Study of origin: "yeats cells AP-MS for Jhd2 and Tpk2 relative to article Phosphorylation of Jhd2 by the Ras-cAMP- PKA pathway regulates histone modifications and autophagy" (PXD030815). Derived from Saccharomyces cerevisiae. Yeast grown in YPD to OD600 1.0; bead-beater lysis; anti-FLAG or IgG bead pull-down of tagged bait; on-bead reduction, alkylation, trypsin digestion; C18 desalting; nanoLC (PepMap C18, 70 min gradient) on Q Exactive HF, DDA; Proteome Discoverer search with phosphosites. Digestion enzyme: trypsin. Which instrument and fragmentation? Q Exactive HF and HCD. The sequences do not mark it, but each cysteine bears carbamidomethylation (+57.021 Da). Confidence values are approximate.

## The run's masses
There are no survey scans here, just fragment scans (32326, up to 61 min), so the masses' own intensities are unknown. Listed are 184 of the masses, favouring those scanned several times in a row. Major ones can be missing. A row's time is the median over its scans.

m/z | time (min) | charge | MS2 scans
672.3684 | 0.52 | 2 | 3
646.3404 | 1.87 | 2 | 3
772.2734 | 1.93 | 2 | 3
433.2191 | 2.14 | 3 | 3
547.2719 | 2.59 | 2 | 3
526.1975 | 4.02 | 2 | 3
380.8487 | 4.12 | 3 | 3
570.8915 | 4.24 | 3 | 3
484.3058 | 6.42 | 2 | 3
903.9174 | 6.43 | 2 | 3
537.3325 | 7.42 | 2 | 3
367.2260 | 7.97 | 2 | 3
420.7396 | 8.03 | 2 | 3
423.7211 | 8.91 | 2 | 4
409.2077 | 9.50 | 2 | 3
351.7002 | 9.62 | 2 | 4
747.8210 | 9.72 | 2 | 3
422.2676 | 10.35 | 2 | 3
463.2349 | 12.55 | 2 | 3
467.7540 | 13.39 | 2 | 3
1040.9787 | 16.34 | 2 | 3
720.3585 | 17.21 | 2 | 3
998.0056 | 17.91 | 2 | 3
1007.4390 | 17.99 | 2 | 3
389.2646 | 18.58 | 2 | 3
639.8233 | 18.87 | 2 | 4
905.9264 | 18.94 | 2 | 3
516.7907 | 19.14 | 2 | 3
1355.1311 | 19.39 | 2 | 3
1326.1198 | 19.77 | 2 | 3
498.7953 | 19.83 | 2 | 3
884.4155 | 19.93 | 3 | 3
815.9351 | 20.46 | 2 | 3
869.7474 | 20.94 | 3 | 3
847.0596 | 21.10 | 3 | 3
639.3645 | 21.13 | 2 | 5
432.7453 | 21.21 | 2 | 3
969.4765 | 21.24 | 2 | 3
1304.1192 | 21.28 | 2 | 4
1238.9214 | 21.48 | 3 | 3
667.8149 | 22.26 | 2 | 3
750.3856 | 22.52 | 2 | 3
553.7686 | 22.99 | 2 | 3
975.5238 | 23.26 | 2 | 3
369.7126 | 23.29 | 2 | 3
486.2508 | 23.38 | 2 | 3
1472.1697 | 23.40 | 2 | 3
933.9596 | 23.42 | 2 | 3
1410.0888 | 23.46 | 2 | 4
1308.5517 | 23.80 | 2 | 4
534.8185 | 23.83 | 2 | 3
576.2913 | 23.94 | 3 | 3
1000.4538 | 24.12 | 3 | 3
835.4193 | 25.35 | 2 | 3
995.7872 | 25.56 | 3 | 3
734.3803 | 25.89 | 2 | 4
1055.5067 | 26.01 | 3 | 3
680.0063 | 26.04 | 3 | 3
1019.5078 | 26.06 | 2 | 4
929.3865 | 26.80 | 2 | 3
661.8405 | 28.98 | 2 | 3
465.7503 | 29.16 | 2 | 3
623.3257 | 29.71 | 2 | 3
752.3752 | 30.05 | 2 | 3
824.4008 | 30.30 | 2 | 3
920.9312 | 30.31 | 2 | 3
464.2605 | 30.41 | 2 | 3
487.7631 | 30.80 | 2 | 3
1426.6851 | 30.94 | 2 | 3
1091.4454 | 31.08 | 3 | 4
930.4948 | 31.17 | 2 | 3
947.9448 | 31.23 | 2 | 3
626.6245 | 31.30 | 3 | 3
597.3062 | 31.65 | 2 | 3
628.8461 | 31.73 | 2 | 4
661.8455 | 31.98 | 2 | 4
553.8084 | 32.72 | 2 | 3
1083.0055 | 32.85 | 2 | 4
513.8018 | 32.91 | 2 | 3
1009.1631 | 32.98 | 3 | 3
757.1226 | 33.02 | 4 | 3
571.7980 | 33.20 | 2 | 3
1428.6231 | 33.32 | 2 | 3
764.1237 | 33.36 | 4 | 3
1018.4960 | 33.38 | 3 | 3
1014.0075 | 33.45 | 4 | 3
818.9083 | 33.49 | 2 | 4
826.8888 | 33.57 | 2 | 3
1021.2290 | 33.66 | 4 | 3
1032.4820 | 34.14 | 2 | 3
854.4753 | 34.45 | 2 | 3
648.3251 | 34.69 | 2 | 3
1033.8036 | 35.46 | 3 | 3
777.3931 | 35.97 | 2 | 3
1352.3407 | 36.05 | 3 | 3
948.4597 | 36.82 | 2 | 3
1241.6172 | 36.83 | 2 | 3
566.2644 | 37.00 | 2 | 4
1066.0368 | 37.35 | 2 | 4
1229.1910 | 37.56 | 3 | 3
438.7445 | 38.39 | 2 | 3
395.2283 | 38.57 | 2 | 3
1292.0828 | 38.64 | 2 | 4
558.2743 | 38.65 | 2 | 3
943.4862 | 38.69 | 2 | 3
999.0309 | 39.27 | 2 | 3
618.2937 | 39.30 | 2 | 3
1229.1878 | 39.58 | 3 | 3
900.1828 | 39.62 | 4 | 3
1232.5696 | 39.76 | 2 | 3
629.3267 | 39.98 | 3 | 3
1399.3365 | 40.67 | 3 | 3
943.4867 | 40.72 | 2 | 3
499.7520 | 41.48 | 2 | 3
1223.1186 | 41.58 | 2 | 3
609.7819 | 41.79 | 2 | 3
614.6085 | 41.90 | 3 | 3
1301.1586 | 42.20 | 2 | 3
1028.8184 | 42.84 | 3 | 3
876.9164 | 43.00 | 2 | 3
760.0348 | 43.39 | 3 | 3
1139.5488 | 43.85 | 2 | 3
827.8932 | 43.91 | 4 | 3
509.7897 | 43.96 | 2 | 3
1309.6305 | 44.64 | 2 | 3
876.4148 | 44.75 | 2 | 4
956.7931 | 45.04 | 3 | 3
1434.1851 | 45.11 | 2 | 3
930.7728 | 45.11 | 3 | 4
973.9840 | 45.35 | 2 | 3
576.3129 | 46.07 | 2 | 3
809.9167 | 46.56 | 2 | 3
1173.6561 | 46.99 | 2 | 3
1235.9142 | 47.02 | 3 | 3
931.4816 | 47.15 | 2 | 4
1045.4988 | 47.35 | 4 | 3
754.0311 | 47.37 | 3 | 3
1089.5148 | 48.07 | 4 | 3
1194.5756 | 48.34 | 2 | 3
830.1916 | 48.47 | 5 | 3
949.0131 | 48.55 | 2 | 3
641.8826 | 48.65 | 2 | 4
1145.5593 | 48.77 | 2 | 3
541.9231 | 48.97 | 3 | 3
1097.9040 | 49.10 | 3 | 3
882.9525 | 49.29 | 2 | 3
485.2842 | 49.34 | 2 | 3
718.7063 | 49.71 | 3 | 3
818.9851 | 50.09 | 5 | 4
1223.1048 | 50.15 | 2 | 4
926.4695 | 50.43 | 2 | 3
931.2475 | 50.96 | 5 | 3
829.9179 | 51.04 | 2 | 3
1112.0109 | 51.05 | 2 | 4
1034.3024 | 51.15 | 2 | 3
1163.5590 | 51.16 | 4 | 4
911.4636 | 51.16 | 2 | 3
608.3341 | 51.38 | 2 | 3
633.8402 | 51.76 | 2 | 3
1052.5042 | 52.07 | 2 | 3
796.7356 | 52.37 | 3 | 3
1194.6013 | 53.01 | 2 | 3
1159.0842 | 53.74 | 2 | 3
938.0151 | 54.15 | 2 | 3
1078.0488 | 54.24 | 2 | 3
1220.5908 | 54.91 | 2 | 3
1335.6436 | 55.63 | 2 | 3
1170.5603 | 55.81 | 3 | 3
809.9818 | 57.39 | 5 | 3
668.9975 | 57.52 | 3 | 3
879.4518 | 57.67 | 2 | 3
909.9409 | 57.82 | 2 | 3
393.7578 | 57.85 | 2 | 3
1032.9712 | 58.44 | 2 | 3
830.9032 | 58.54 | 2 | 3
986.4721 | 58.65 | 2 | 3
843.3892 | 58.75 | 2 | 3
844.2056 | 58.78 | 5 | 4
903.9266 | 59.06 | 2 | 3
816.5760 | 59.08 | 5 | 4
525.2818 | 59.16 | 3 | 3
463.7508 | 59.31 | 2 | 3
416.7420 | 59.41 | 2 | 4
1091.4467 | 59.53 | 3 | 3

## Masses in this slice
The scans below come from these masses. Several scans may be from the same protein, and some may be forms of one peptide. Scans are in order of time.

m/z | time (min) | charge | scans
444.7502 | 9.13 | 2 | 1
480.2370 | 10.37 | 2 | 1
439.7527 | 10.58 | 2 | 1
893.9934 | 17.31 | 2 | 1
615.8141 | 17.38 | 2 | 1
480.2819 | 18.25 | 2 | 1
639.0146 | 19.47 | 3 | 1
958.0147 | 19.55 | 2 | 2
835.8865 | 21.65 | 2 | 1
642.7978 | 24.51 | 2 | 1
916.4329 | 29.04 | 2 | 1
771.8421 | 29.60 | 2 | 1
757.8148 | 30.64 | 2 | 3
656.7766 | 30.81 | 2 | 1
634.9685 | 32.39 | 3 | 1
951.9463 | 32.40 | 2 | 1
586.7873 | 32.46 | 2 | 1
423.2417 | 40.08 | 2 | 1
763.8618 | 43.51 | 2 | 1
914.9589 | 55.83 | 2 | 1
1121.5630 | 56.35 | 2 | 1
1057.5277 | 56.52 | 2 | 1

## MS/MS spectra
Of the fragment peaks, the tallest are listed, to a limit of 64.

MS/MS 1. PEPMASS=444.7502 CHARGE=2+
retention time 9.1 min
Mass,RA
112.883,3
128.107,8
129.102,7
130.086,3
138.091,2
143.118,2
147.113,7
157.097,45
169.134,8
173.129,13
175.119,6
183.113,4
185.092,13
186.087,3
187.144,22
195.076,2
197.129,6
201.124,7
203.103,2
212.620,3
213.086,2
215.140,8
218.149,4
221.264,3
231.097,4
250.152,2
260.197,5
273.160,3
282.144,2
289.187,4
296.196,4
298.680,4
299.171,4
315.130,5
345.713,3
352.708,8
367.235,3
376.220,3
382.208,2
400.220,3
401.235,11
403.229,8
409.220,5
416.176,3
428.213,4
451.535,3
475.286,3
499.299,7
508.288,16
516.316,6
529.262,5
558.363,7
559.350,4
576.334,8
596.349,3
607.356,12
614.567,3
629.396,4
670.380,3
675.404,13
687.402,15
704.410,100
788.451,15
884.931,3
Proposed sequence: SPPVVAYR (confidence 99%)
Labelled peaks:
175.119  y1
409.220  y3
508.288  y4
607.356  y5
704.410  y6
352.708  y6^2
401.235  y7^2
185.092  b2
282.144  b3
157.097  a2
169.134  internal-PV-CO
197.129  internal-PV
296.196  internal-PVV
367.235  internal-PVVA

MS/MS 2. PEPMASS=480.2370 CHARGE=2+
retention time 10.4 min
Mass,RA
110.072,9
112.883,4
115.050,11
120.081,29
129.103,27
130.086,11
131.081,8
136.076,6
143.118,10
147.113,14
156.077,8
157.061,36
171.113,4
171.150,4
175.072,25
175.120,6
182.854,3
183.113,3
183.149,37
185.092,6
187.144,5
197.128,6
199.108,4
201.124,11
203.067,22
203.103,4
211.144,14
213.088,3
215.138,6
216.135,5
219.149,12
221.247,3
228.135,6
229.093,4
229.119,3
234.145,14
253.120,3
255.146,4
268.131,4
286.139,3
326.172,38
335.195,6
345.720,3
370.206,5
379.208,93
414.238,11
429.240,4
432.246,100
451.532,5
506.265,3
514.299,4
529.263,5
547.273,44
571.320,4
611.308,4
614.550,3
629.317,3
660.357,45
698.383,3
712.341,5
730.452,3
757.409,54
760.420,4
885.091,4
Proposed sequence: SDPLDPTSK (confidence 99%)
Labelled peaks:
147.113  y1
234.145  y2
335.195  y3
432.246  y4
547.273  y5
660.357  y6
757.409  y7
379.208  y7^2
203.067  b2
129.103  y1-H2O
130.086  y1-NH3
216.135  y2-H2O
414.238  y4-H2O
529.263  y5-H2O
370.206  y7-H2O^2
175.072  a2
171.113  internal-PT-CO
183.149  internal-PL-CO
185.092  internal-DP-CO
199.108  internal-PT
201.124  internal-LD-CO
211.144  internal-PL
213.088  internal-DP
229.119  internal-LD
268.131  internal-PTS-H2O
286.139  internal-PTS
326.172  internal-DPL
611.308  internal-PLDPTS

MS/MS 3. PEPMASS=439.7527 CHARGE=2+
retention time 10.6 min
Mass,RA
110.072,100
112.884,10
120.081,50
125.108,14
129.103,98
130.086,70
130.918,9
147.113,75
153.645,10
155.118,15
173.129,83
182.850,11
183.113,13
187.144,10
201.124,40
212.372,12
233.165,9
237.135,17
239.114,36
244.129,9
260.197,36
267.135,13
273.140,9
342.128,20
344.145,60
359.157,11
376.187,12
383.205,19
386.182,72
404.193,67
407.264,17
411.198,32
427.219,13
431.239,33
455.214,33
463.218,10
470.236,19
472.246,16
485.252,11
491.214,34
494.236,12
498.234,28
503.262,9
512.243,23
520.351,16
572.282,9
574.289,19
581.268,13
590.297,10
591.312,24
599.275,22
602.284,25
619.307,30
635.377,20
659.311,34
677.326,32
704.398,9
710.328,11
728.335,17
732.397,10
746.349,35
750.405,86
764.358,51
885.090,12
Proposed sequence: KDDLFIK (confidence 99%)
Labelled peaks:
147.113  y1
260.197  y2
407.264  y3
520.351  y4
635.377  y5
750.405  y6
244.129  b2
359.157  b3
472.246  b4
619.307  b5
732.397  b6
129.103  y1-H2O
130.086  y1-NH3
342.128  b3-NH3
455.214  b4-NH3
602.284  b5-NH3
591.312  a5
704.398  a6
431.239  prec-NH3^2
344.145  internal-DDL
376.187  internal-DLF
491.214  internal-DDLF
120.081  imm F

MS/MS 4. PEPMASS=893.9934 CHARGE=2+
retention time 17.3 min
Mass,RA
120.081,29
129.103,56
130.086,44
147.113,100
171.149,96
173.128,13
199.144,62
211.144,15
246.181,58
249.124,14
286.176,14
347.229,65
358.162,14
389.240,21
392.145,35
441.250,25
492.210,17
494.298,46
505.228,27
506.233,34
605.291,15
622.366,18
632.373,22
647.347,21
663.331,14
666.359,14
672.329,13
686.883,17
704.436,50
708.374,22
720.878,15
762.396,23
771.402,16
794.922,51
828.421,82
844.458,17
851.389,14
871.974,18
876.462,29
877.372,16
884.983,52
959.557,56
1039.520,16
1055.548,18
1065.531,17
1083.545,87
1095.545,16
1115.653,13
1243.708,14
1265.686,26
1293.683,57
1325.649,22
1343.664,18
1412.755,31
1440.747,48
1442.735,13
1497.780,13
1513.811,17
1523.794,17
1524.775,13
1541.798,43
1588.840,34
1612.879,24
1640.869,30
Proposed sequence: VVSEEQRPGTPLFTVK (confidence 90%)
Labelled peaks:
147.113  y1
246.181  y2
347.229  y3
494.298  y4
704.436  y6
959.557  y9
1115.653  y10
1243.708  y11
622.366  y11^2
686.883  y12^2
1588.840  y14
794.922  y14^2
844.458  y15^2
199.144  b2
286.176  b3
828.421  b7
1083.545  b10
1293.683  b12
647.347  b12^2
1440.747  b13
720.878  b13^2
1541.798  b14
771.402  b14^2
1640.869  b15
129.103  y1-H2O
130.086  y1-NH3
1065.531  b10-H2O
1523.794  b14-H2O
1524.775  b14-NH3
762.396  b14-H2O^2
171.149  a2
1055.548  a10
1265.686  a12
1412.755  a13
1513.811  a14
1612.879  a15
884.983  prec-H2O^2
211.144  internal-PL
249.124  internal-FT
120.081  imm F

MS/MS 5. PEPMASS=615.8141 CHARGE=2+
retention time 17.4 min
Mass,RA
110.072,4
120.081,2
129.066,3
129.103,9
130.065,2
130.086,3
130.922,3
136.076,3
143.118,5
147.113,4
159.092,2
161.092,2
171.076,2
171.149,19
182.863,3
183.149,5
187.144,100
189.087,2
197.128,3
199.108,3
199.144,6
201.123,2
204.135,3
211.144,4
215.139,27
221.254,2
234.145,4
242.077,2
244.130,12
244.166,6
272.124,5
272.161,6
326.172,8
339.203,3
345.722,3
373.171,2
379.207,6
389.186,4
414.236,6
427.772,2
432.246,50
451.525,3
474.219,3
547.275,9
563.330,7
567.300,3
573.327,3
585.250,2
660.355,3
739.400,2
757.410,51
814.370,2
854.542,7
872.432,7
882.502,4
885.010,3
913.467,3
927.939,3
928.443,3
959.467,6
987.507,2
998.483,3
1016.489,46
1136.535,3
Against scan 2, this peptide measures about 271.15 Da heavier. Shared peaks include scan 2's y1, y2, y4, y5, y6, y7 and y7^2. Moved by the same mass: scan 2's b2 to 474.219 (b5 here).
Proposed sequence: TLGSDPLDPTSK (confidence 99%)
Labelled peaks:
147.113  y1
234.145  y2
432.246  y4
547.275  y5
660.355  y6
757.410  y7
379.207  y7^2
872.432  y8
959.467  y9
1016.489  y10
215.139  b2
272.161  b3
474.219  b5
129.103  y1-H2O
130.086  y1-NH3
414.236  y4-H2O
739.400  y7-H2O
998.483  y10-H2O
197.128  b2-H2O
187.144  a2
244.166  a3
161.092  internal-TS-CO
171.076  internal-TS-H2O
183.149  internal-PL-CO
189.087  internal-TS
199.108  internal-PT
211.144  internal-PL
326.172  internal-DPL
373.171  internal-LGSD

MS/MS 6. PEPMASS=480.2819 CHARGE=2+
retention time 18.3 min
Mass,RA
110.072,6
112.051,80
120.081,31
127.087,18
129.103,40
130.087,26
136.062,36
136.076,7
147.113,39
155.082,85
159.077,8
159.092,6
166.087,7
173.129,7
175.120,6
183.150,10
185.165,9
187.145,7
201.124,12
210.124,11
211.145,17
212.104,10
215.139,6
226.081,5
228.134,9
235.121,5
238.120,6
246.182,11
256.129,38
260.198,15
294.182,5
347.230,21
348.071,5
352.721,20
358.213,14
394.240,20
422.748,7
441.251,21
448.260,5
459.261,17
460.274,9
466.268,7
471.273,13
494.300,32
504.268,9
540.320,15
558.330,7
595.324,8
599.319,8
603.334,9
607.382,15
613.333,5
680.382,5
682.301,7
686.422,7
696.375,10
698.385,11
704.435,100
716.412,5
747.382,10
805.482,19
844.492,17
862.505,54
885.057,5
Compared with scan 4, this peptide measures about 827.42 Da lighter. Recurring here: that scan's y1, y2, y3, y4 and y6. Moved by the same mass: scan 4's b10 to 256.129 (b3 here), b12 to 466.268 (b5 here), b13 to 613.333 (b6 here).
Proposed sequence: PGTPLFTVK (confidence 99%)
Labelled peaks:
147.113  y1
246.182  y2
347.230  y3
494.300  y4
607.382  y5
704.435  y6
352.721  y6^2
805.482  y7
862.505  y8
155.082  b2
256.129  b3
466.268  b5
613.333  b6
129.103  y1-H2O
130.087  y1-NH3
686.422  y6-H2O
394.240  y7-H2O^2
844.492  y8-H2O
422.748  y8-H2O^2
238.120  b3-H2O
448.260  b5-H2O
595.324  b6-H2O
696.375  b7-H2O
127.087  a2
228.134  a3
471.273  prec-H2O^2
159.077  internal-GT
173.129  internal-TV-CO
183.150  internal-PL-CO
201.124  internal-TV
211.145  internal-PL
358.213  internal-PLF
459.261  internal-TPLF
558.330  internal-PLFTV
120.081  imm F

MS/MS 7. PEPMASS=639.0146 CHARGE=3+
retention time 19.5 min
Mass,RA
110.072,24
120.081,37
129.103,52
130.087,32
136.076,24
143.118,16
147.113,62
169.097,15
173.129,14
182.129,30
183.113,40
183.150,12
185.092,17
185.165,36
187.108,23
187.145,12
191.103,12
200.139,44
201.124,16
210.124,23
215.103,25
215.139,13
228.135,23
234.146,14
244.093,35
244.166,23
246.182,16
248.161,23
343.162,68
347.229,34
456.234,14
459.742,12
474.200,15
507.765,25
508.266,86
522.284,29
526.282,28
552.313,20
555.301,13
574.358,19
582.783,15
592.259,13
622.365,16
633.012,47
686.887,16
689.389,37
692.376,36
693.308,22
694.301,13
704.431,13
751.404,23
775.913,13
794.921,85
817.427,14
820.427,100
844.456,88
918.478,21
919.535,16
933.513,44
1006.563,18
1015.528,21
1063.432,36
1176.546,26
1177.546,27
Compared with scan 4, this peptide measures about 128.05 Da heavier. Recurring here: that scan's y1, y2, y3, y6, y11^2, y12^2, y14^2 and y15^2.
Proposed sequence: QVVSEEQRPGTPLFTVK (confidence 99%)
Labelled peaks:
147.113  y1
246.182  y2
347.229  y3
704.431  y6
622.365  y11^2
686.887  y12^2
751.404  y13^2
794.921  y14^2
844.456  y15^2
228.135  b2
129.103  y1-H2O
130.087  y1-NH3
210.124  b2-H2O
200.139  a2
633.012  prec-H2O^3
120.081  imm F

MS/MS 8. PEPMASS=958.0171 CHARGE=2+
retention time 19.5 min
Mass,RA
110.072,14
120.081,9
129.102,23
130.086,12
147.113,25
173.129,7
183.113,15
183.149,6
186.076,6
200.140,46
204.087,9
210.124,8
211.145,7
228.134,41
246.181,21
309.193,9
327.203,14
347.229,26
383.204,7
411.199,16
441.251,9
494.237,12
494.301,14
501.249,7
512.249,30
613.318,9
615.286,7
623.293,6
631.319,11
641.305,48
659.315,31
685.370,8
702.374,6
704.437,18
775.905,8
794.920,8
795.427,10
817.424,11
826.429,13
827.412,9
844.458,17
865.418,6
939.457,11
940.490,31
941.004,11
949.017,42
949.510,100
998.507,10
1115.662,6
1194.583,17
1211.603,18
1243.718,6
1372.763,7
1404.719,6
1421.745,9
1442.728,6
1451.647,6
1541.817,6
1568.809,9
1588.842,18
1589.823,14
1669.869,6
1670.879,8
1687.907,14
Same neutral mass as scan 7, in a different charge state and at about the same time. Shared peaks include that scan's b2, y1, y2, y3, y6, y14^2 and y15^2.
Proposed sequence: QVVSEEQRPGTPLFTVK (confidence 99%)
Labelled peaks:
147.113  y1
246.181  y2
347.229  y3
494.301  y4
704.437  y6
1115.662  y10
1243.718  y11
1372.763  y12
1588.842  y14
794.920  y14^2
1687.907  y15
844.458  y15^2
228.134  b2
327.203  b3
1211.603  b11
1421.745  b13
1568.809  b14
1669.869  b15
129.102  y1-H2O
130.086  y1-NH3
1670.879  y15-NH3
210.124  b2-H2O
309.193  b3-H2O
939.457  b8-NH3
1194.583  b11-NH3
1404.719  b13-NH3
702.374  b13-H2O^2
775.905  b14-H2O^2
826.429  b15-H2O^2
200.140  a2
949.017  prec-H2O^2
949.510  prec-NH3^2
183.149  internal-PL-CO
211.145  internal-PL
120.081  imm F
795.427  y14^2 13C

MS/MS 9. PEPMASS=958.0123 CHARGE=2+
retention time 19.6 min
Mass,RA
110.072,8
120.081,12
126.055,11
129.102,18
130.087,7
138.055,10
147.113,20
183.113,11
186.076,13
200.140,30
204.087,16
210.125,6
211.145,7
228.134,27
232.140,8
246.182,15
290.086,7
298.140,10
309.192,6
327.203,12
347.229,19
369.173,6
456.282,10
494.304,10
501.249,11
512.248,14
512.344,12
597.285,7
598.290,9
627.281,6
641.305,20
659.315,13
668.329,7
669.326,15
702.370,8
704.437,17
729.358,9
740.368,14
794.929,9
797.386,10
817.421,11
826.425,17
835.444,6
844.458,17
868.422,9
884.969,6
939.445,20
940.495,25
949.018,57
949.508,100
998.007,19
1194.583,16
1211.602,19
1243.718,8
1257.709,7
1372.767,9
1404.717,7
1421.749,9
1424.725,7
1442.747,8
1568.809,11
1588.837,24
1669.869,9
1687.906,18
Same precursor as scan 8 and at about the same time. Shared peaks include that scan's y4, y6, y11, y12, y14, y14^2, y15 and y15^2.
Proposed sequence: QVVSEEQRPGTPLFTVK (confidence 90%)
Labelled peaks:
147.113  y1
246.182  y2
347.229  y3
494.304  y4
704.437  y6
1243.718  y11
1372.767  y12
1588.837  y14
794.929  y14^2
1687.906  y15
844.458  y15^2
228.134  b2
327.203  b3
1211.602  b11
1421.749  b13
1568.809  b14
1669.869  b15
835.444  b15^2
884.969  b16^2
129.102  y1-H2O
130.087  y1-NH3
210.125  b2-H2O
309.192  b3-H2O
939.445  b8-NH3
1194.583  b11-NH3
1404.717  b13-NH3
702.370  b13-H2O^2
826.425  b15-H2O^2
200.140  a2
949.018  prec-H2O^2
949.508  prec-NH3^2
211.145  internal-PL
120.081  imm F

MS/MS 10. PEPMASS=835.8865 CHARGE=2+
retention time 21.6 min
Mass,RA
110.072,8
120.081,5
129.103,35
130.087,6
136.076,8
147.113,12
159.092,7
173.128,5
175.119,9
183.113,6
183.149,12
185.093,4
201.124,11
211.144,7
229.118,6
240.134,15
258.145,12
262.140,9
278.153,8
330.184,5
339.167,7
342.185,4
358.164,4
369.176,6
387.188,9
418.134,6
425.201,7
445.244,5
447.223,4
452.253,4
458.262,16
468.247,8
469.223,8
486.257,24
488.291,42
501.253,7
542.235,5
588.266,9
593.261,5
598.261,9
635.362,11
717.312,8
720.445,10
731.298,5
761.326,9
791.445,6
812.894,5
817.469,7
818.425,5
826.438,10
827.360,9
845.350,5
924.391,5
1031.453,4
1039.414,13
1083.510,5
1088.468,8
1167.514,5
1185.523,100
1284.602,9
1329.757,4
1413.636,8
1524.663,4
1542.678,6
Proposed sequence: KEEVPGWQEYYDK (confidence 99%)
Labelled peaks:
147.113  y1
262.140  y2
425.201  y3
588.266  y4
717.312  y5
1031.453  y7
1088.468  y8
1185.523  y9
593.261  y9^2
1284.602  y10
1413.636  y11
1542.678  y12
258.145  b2
387.188  b3
486.257  b4
1083.510  b9
1524.663  b12
129.103  y1-H2O
130.087  y1-NH3
1167.514  y9-H2O
240.134  b2-H2O
369.176  b3-H2O
468.247  b4-H2O
458.262  a4
201.124  internal-EV-CO
229.118  internal-EV
358.164  internal-EEV
469.223  internal-PGWQ
598.261  internal-PGWQE
761.326  internal-PGWQEY
136.076  imm Y
159.092  imm W

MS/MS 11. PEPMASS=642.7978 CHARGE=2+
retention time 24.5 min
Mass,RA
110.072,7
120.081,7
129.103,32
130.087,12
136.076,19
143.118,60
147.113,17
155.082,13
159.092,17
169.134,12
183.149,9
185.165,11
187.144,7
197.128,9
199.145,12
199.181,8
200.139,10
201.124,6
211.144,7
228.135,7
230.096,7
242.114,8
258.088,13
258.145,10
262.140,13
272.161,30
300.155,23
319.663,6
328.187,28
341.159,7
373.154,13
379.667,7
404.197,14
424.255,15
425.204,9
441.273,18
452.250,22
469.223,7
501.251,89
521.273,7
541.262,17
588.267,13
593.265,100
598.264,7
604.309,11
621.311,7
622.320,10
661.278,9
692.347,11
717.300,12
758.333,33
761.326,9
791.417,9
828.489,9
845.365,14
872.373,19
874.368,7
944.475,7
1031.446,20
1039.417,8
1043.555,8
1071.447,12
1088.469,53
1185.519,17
Compared with scan 10, this peptide measures about 386.18 Da lighter. The peaks in common include that scan's y1, y2, y3, y4, y7, y8, y9 and y9^2.
Proposed sequence: VPGWQEYYDK (confidence 99%)
Labelled peaks:
147.113  y1
262.140  y2
425.204  y3
588.267  y4
845.365  y6
1031.446  y7
1088.469  y8
1185.519  y9
593.265  y9^2
197.128  b2
129.103  y1-H2O
130.087  y1-NH3
1071.447  y8-NH3
169.134  a2
341.159  internal-PGW
469.223  internal-PGWQ
598.264  internal-PGWQE
761.326  internal-PGWQEY
136.076  imm Y
159.092  imm W

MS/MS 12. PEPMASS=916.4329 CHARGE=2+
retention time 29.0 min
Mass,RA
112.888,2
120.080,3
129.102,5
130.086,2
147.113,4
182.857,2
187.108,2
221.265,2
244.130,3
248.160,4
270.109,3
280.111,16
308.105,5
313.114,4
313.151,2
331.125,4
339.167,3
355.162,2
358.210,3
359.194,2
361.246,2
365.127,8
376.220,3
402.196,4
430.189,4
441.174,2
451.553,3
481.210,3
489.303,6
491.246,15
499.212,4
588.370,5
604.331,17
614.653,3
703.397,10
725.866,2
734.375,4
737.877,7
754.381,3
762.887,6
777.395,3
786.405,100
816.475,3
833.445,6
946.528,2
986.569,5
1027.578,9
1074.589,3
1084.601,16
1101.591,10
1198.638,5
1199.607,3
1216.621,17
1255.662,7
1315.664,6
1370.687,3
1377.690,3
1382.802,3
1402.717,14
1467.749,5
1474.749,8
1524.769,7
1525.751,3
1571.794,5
Proposed sequence: CFGPDGNGPNLVIDQTK (confidence 99%)
Labelled peaks:
147.113  y1
248.160  y2
376.220  y3
491.246  y4
604.331  y5
703.397  y6
816.475  y7
1027.578  y9
1084.601  y10
1198.638  y11
1255.662  y12
1370.687  y13
1467.749  y14
734.375  y14^2
1524.769  y15
762.887  y15^2
308.105  b2
365.127  b3
129.102  y1-H2O
130.086  y1-NH3
358.210  y3-H2O
359.194  y3-NH3
725.866  y14-NH3^2
754.381  y15-NH3^2
280.111  a2
270.109  internal-GPD
441.174  internal-PDGNG
120.080  imm F

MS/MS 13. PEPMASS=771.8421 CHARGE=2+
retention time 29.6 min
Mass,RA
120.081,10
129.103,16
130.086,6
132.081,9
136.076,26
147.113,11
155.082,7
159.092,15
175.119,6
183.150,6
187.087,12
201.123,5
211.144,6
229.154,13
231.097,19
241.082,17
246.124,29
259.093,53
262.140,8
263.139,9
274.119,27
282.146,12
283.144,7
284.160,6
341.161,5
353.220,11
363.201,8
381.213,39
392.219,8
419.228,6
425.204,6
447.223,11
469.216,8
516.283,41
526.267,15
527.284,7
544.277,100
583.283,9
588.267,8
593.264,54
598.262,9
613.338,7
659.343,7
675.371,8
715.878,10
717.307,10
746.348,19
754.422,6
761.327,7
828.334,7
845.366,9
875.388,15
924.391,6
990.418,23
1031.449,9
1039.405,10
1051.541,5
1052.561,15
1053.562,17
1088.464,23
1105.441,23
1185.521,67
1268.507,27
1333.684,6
Relative to scan 10, this peptide measures about 128.09 Da lighter. Shared peaks include scan 10's y2, y3, y4, y5, y7, y8, y9 and y9^2. Moved by the same mass: scan 10's b3 to 259.093 (b2 here).
Proposed sequence: EEVPGWQEYYDK (confidence 99%)
Labelled peaks:
147.113  y1
262.140  y2
425.204  y3
588.267  y4
717.307  y5
845.366  y6
1031.449  y7
1088.464  y8
1185.521  y9
593.264  y9^2
259.093  b2
129.103  y1-H2O
130.086  y1-NH3
828.334  y6-NH3
241.082  b2-H2O
231.097  a2
341.161  internal-PGW
469.216  internal-PGWQ
598.262  internal-PGWQE
761.327  internal-PGWQEY
136.076  imm Y
159.092  imm W

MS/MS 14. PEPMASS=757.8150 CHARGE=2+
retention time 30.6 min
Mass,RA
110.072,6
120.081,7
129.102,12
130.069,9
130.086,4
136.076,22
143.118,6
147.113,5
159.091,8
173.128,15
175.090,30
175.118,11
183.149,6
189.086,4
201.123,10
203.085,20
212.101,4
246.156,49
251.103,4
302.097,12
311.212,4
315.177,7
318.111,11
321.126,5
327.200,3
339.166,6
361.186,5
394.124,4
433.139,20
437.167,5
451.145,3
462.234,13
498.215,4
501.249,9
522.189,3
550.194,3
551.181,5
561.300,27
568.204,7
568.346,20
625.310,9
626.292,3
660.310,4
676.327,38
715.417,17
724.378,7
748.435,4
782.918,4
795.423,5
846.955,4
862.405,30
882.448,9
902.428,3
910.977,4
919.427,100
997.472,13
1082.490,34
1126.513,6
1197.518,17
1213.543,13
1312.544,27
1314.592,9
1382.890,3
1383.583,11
Proposed sequence: MADDYGWDVTDAR (confidence 99%)
Labelled peaks:
175.118  y1
246.156  y2
361.186  y3
462.234  y4
561.300  y5
676.327  y6
862.405  y7
919.427  y8
1082.490  y9
1197.518  y10
1312.544  y11
1383.583  y12
203.085  b2
318.111  b3
433.139  b4
175.090  a2
173.128  internal-VT-CO
201.123  internal-VT
302.097  internal-ADD
394.124  internal-DDY
451.145  internal-DDYG
136.076  imm Y
159.091  imm W

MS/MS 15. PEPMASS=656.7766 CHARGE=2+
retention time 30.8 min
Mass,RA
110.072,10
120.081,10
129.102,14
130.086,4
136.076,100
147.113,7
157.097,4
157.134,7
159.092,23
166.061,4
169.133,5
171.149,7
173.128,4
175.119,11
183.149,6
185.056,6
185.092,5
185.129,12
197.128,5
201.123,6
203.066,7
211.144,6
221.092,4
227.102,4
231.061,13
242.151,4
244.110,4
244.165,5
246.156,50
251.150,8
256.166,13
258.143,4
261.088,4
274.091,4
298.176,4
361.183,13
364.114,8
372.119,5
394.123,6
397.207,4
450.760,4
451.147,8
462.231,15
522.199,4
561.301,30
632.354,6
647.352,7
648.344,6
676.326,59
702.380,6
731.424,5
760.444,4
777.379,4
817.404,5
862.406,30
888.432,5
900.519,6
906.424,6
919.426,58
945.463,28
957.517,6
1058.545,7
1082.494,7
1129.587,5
Against scan 14, this peptide measures about 202.08 Da lighter. The peaks in common include that scan's y2, y3, y4, y5, y6, y7, y8 and y9. Moved by the same mass: scan 14's b4 to 231.061 (b2 here).
Proposed sequence: DDYGWDVTDAR (confidence 99%)
Labelled peaks:
175.119  y1
246.156  y2
361.183  y3
462.231  y4
561.301  y5
676.326  y6
862.406  y7
919.426  y8
1082.494  y9
231.061  b2
394.123  b3
451.147  b4
203.066  a2
173.128  internal-VT-CO
201.123  internal-VT
221.092  internal-YG
244.110  internal-GW
522.199  internal-DYGW
136.076  imm Y
159.092  imm W

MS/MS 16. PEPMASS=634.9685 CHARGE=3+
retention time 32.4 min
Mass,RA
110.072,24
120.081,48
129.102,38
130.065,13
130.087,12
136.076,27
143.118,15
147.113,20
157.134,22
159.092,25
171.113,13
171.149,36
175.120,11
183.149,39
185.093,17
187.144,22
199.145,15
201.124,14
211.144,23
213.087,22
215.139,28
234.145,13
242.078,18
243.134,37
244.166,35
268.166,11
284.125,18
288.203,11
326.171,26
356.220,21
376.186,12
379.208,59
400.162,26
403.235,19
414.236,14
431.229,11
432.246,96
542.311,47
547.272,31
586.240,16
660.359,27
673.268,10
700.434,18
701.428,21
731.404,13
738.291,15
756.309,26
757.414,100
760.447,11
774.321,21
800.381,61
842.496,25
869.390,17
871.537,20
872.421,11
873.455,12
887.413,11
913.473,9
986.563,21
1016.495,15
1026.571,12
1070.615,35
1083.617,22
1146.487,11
Compared with scan 5, this peptide measures about 672.27 Da heavier. The peaks in common include that scan's y1, y2, y4, y5, y6, y7, y7^2 and y10. Shifted by that mass: scan 5's b2 to 887.413 (b7 here), b5 to 1146.487 (b10 here).
Proposed sequence: FDHWSTLGSDPLDPTSK (confidence 99%)
Labelled peaks:
147.113  y1
234.145  y2
432.246  y4
547.272  y5
660.359  y6
757.414  y7
379.208  y7^2
1016.495  y10
400.162  b3
586.240  b4
673.268  b5
774.321  b6
887.413  b7
1146.487  b10
129.102  y1-H2O
130.087  y1-NH3
414.236  y4-H2O
756.309  b6-H2O
869.390  b7-H2O
143.118  internal-LG-CO
171.113  internal-LG
183.149  internal-PL-CO
185.093  internal-DP-CO
187.144  internal-TL-CO
211.144  internal-PL
213.087  internal-DP
215.139  internal-TL
326.171  internal-DPL
110.072  imm H
120.081  imm F

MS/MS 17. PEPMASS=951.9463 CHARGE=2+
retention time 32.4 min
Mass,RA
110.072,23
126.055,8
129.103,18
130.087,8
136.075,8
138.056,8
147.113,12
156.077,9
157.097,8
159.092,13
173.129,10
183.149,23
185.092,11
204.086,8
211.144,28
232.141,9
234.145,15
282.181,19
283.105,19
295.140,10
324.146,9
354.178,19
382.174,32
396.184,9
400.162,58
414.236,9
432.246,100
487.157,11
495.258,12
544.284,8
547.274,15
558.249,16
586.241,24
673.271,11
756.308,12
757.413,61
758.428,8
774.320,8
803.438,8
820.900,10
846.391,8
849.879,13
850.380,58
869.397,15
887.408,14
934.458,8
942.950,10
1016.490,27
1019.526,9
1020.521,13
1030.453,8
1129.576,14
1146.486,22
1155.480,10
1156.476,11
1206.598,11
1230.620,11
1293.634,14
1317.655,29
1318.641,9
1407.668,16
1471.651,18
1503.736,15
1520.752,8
Same neutral mass as scan 16, at another charge and at about the same time. Shared peaks include that scan's b7, b10, y1, y2, y4, y5, y7 and y10.
Proposed sequence: FDHWSTLGSDPLDPTSK (confidence 99%)
Labelled peaks:
147.113  y1
234.145  y2
432.246  y4
547.274  y5
757.413  y7
1016.490  y10
1129.576  y11
1230.620  y12
1317.655  y13
1503.736  y14
820.900  y15^2
400.162  b3
586.241  b4
673.271  b5
774.320  b6
887.408  b7
1146.486  b10
1471.651  b13
129.103  y1-H2O
130.087  y1-NH3
414.236  y4-H2O
756.308  b6-H2O
869.397  b7-H2O
558.249  a4
942.950  prec-H2O^2
183.149  internal-PL-CO
211.144  internal-PL
324.146  internal-HW
110.072  imm H
159.092  imm W

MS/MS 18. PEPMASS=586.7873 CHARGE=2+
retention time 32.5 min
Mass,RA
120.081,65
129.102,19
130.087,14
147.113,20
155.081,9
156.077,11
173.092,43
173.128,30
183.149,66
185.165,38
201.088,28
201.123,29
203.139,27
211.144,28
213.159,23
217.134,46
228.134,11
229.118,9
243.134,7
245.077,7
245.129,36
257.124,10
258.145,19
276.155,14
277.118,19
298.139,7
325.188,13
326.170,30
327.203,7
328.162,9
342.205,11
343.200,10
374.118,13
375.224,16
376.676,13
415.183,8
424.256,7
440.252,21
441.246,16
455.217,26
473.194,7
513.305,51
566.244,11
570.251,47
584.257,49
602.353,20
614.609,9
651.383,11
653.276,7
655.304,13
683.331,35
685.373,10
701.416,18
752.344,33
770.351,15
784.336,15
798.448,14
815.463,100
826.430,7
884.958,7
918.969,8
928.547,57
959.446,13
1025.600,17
Proposed sequence: AEPIDEEVSLA (confidence 70%)
Labelled peaks:
203.139  y2
201.088  b2
298.139  b3
784.336  b7
173.092  a2

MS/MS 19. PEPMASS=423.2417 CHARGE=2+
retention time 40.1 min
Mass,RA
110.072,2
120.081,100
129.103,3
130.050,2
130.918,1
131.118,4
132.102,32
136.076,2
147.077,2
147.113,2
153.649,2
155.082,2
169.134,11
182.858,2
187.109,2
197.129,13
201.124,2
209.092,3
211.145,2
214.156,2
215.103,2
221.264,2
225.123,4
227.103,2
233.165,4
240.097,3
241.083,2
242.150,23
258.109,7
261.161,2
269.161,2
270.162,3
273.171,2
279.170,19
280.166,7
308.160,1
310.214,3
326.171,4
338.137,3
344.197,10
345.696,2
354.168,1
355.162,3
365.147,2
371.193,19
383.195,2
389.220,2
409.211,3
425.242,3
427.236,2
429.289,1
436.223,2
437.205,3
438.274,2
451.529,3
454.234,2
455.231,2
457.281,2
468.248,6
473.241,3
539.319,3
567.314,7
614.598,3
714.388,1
Proposed sequence: IQEPVFL (confidence 95%)
Labelled peaks:
132.102  y1
279.170  y2
242.150  b2
371.193  b3
468.248  b4
567.314  b5
714.388  b6
261.161  y2-H2O
457.281  y4-H2O
225.123  b2-NH3
354.168  b3-NH3
214.156  a2
539.319  a5
169.134  internal-PV-CO
197.129  internal-PV
209.092  internal-EP-H2O
227.103  internal-EP
240.097  internal-QE-H2O
258.109  internal-QE
308.160  internal-EPV-H2O
326.171  internal-EPV
344.197  internal-PVF
355.162  internal-QEP
454.234  internal-QEPV
473.241  internal-EPVF
120.081  imm F

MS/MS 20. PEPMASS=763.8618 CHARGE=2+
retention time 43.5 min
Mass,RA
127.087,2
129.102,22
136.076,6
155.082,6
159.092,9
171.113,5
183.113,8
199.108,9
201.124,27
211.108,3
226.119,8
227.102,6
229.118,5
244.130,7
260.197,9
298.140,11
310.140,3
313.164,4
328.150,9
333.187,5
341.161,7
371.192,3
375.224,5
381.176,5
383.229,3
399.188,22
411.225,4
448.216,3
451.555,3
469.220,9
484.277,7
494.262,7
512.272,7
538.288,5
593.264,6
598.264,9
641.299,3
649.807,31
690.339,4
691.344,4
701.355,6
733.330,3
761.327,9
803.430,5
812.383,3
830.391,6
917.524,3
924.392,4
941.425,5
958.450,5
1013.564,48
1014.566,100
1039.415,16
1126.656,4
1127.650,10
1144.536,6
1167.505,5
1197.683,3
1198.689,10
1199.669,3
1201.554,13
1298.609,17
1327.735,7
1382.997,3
Proposed sequence: EVPGWQEYYDKL (confidence 99%)
Labelled peaks:
260.197  y2
375.224  y3
538.288  y4
701.355  y5
830.391  y6
958.450  y7
1144.536  y8
1201.554  y9
1298.609  y10
649.807  y10^2
229.118  b2
812.383  y6-H2O
941.425  y7-NH3
641.299  y10-NH3^2
690.339  y11-H2O^2
211.108  b2-H2O
201.124  a2
341.161  internal-PGW
469.220  internal-PGWQ
598.264  internal-PGWQE
761.327  internal-PGWQEY
136.076  imm Y
159.092  imm W

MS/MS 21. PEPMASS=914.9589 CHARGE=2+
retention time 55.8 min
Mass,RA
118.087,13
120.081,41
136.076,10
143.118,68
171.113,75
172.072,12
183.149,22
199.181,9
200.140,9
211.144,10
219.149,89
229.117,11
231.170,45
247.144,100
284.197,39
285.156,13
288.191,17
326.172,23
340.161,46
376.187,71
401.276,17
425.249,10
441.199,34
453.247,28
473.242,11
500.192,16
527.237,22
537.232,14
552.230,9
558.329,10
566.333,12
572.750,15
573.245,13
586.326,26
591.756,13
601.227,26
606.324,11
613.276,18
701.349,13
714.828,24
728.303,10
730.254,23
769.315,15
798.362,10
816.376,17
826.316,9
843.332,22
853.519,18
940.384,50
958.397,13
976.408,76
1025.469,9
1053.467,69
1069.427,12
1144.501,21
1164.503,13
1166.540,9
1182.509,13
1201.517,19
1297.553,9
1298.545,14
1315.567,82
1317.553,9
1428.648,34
Proposed sequence: FVEPIDDCPAGNIIGLV (confidence 99%)
Labelled peaks:
118.087  y1
231.170  y2
288.191  y3
401.276  y4
853.519  y9
247.144  b2
376.187  b3
473.242  b4
586.326  b5
701.349  b6
816.376  b7
976.408  b8
1144.501  b10
1201.517  b11
1315.567  b12
1428.648  b13
798.362  b7-H2O
958.397  b8-H2O
1297.553  b12-H2O
1298.545  b12-NH3
219.149  a2
558.329  a5
143.118  internal-IG-CO
171.113  internal-IG
172.072  internal-GN
183.149  internal-PI-CO
211.144  internal-PI
229.117  internal-VE
284.197  internal-IIG
285.156  internal-GNI
326.172  internal-VEP
340.161  internal-PAGN
441.199  internal-PIDD
453.247  internal-PAGNI
566.333  internal-PAGNII
601.227  internal-PIDDC
120.081  imm F

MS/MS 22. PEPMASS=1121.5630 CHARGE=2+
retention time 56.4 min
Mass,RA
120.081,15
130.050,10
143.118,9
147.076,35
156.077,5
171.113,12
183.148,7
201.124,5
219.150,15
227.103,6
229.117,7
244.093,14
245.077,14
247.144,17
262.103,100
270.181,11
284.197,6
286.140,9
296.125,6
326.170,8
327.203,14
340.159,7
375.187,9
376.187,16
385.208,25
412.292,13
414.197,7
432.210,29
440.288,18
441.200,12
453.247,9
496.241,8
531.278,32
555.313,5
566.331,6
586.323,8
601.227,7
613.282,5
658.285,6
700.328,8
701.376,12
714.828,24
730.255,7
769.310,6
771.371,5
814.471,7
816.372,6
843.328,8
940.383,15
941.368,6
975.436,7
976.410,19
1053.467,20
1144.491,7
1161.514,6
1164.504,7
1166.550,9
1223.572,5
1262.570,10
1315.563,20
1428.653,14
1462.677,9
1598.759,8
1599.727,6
Compared with scan 21, this peptide measures about 413.21 Da heavier. The peaks in common include scan 21's b2, b3, b5, b7, b8, b10, b12 and b13. Moved by the same mass: that scan's y4 to 814.471 (y8 here).
Proposed sequence: FVEPIDDCPAGNIIGLVGIDQ (confidence 90%)
Labelled peaks:
147.076  y1
262.103  y2
375.187  y3
432.210  y4
531.278  y5
701.376  y7
814.471  y8
247.144  b2
376.187  b3
586.323  b5
816.372  b7
976.410  b8
1144.491  b10
1315.563  b12
1428.653  b13
1598.759  b15
130.050  y1-NH3
244.093  y2-H2O
245.077  y2-NH3
414.197  y4-H2O
219.150  a2
143.118  internal-IG-CO
171.113  internal-IG
201.124  internal-VE-CO
227.103  internal-EP
229.117  internal-VE
270.181  internal-GLV
284.197  internal-IIG
286.140  internal-GID
326.170  internal-VEP
327.203  internal-GLVG
340.159  internal-PAGN
385.208  internal-VGID
441.200  internal-PIDD
453.247  internal-PAGNI
566.331  internal-PAGNII
601.227  internal-PIDDC
120.081  imm F

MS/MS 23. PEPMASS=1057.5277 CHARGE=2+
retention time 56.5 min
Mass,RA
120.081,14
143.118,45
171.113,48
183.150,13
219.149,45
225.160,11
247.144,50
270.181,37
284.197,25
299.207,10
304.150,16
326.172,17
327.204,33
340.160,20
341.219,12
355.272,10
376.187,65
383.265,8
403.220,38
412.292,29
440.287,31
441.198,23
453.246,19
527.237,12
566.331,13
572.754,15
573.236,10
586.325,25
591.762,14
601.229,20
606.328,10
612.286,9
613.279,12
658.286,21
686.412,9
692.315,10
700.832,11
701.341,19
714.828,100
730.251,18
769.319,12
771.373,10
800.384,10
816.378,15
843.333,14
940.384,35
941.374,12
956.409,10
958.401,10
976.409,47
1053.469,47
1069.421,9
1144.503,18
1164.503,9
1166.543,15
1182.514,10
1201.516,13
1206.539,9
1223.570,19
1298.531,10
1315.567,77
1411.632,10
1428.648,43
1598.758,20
Against scan 22, this peptide measures about 128.07 Da lighter. The peaks in common include scan 22's b3, b5, b7, b8, b10, b12, b13 and b15. Shifted by that mass: that scan's y8 to 686.412 (y7 here).
Proposed sequence: FVEPIDDCPAGNIIGLVGID (confidence 99%)
Labelled peaks:
304.150  y3
403.220  y4
686.412  y7
247.144  b2
376.187  b3
586.325  b5
701.341  b6
816.378  b7
976.409  b8
1144.503  b10
1201.516  b11
1315.567  b12
1428.648  b13
1598.758  b15
958.401  b8-H2O
1298.531  b12-NH3
1411.632  b13-NH3
219.149  a2
270.181  internal-GLV
284.197  internal-IIG
326.172  internal-VEP
327.204  internal-GLVG
340.160  internal-PAGN
341.219  internal-NII
383.265  internal-IGLV
441.198  internal-PIDD
453.246  internal-PAGNI
566.331  internal-PAGNII
601.229  internal-PIDDC
120.081  imm F

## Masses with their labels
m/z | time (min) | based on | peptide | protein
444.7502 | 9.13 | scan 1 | SPPVVAYR | EFT1
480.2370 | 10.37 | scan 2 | SDPLDPTSK | EFT1
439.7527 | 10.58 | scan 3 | KDDLFIK | EFT1
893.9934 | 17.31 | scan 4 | VVSEEQRPGTPLFTVK | EFT1
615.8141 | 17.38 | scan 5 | TLGSDPLDPTSK | EFT1
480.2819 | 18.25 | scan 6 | PGTPLFTVK | EFT1
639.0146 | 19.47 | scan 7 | QVVSEEQRPGTPLFTVK | EFT1
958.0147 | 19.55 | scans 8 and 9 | QVVSEEQRPGTPLFTVK | EFT1
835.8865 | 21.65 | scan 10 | KEEVPGWQEYYDK | EFT1
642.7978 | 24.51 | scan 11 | VPGWQEYYDK | EFT1
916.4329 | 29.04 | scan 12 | CFGPDGNGPNLVIDQTK | EFT1
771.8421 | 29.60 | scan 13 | EEVPGWQEYYDK | EFT1
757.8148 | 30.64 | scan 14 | MADDYGWDVTDAR | EFT1
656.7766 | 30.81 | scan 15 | DDYGWDVTDAR | EFT1
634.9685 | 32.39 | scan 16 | FDHWSTLGSDPLDPTSK | EFT1
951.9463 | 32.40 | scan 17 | FDHWSTLGSDPLDPTSK | EFT1
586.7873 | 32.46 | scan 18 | AEPIDEEVSLA (uncertain) | EFT1, if the peptide is right
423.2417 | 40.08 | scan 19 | IQEPVFL | EFT1
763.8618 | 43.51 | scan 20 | EVPGWQEYYDKL | EFT1
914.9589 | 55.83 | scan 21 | FVEPIDDCPAGNIIGLV | EFT1
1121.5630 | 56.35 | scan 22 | FVEPIDDCPAGNIIGLVGIDQ | EFT1
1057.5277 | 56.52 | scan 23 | FVEPIDDCPAGNIIGLVGID | EFT1

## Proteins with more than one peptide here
- Scans 1, 2, 3, 4, 5, 6, 7, 8, 9, 10, 11, 12, 13, 14, 15, 16, 17, 19, 20, 21, 22 and 23: 19 peptides of Elongation factor 2 (EFT1, P32324). These scans cover residues 423-429, 441-461, 557-564, 619-631, 635-651, 724-730, 753-769, 798-814 and 829-842 of its 842 residues. Scan 18 may belong here too.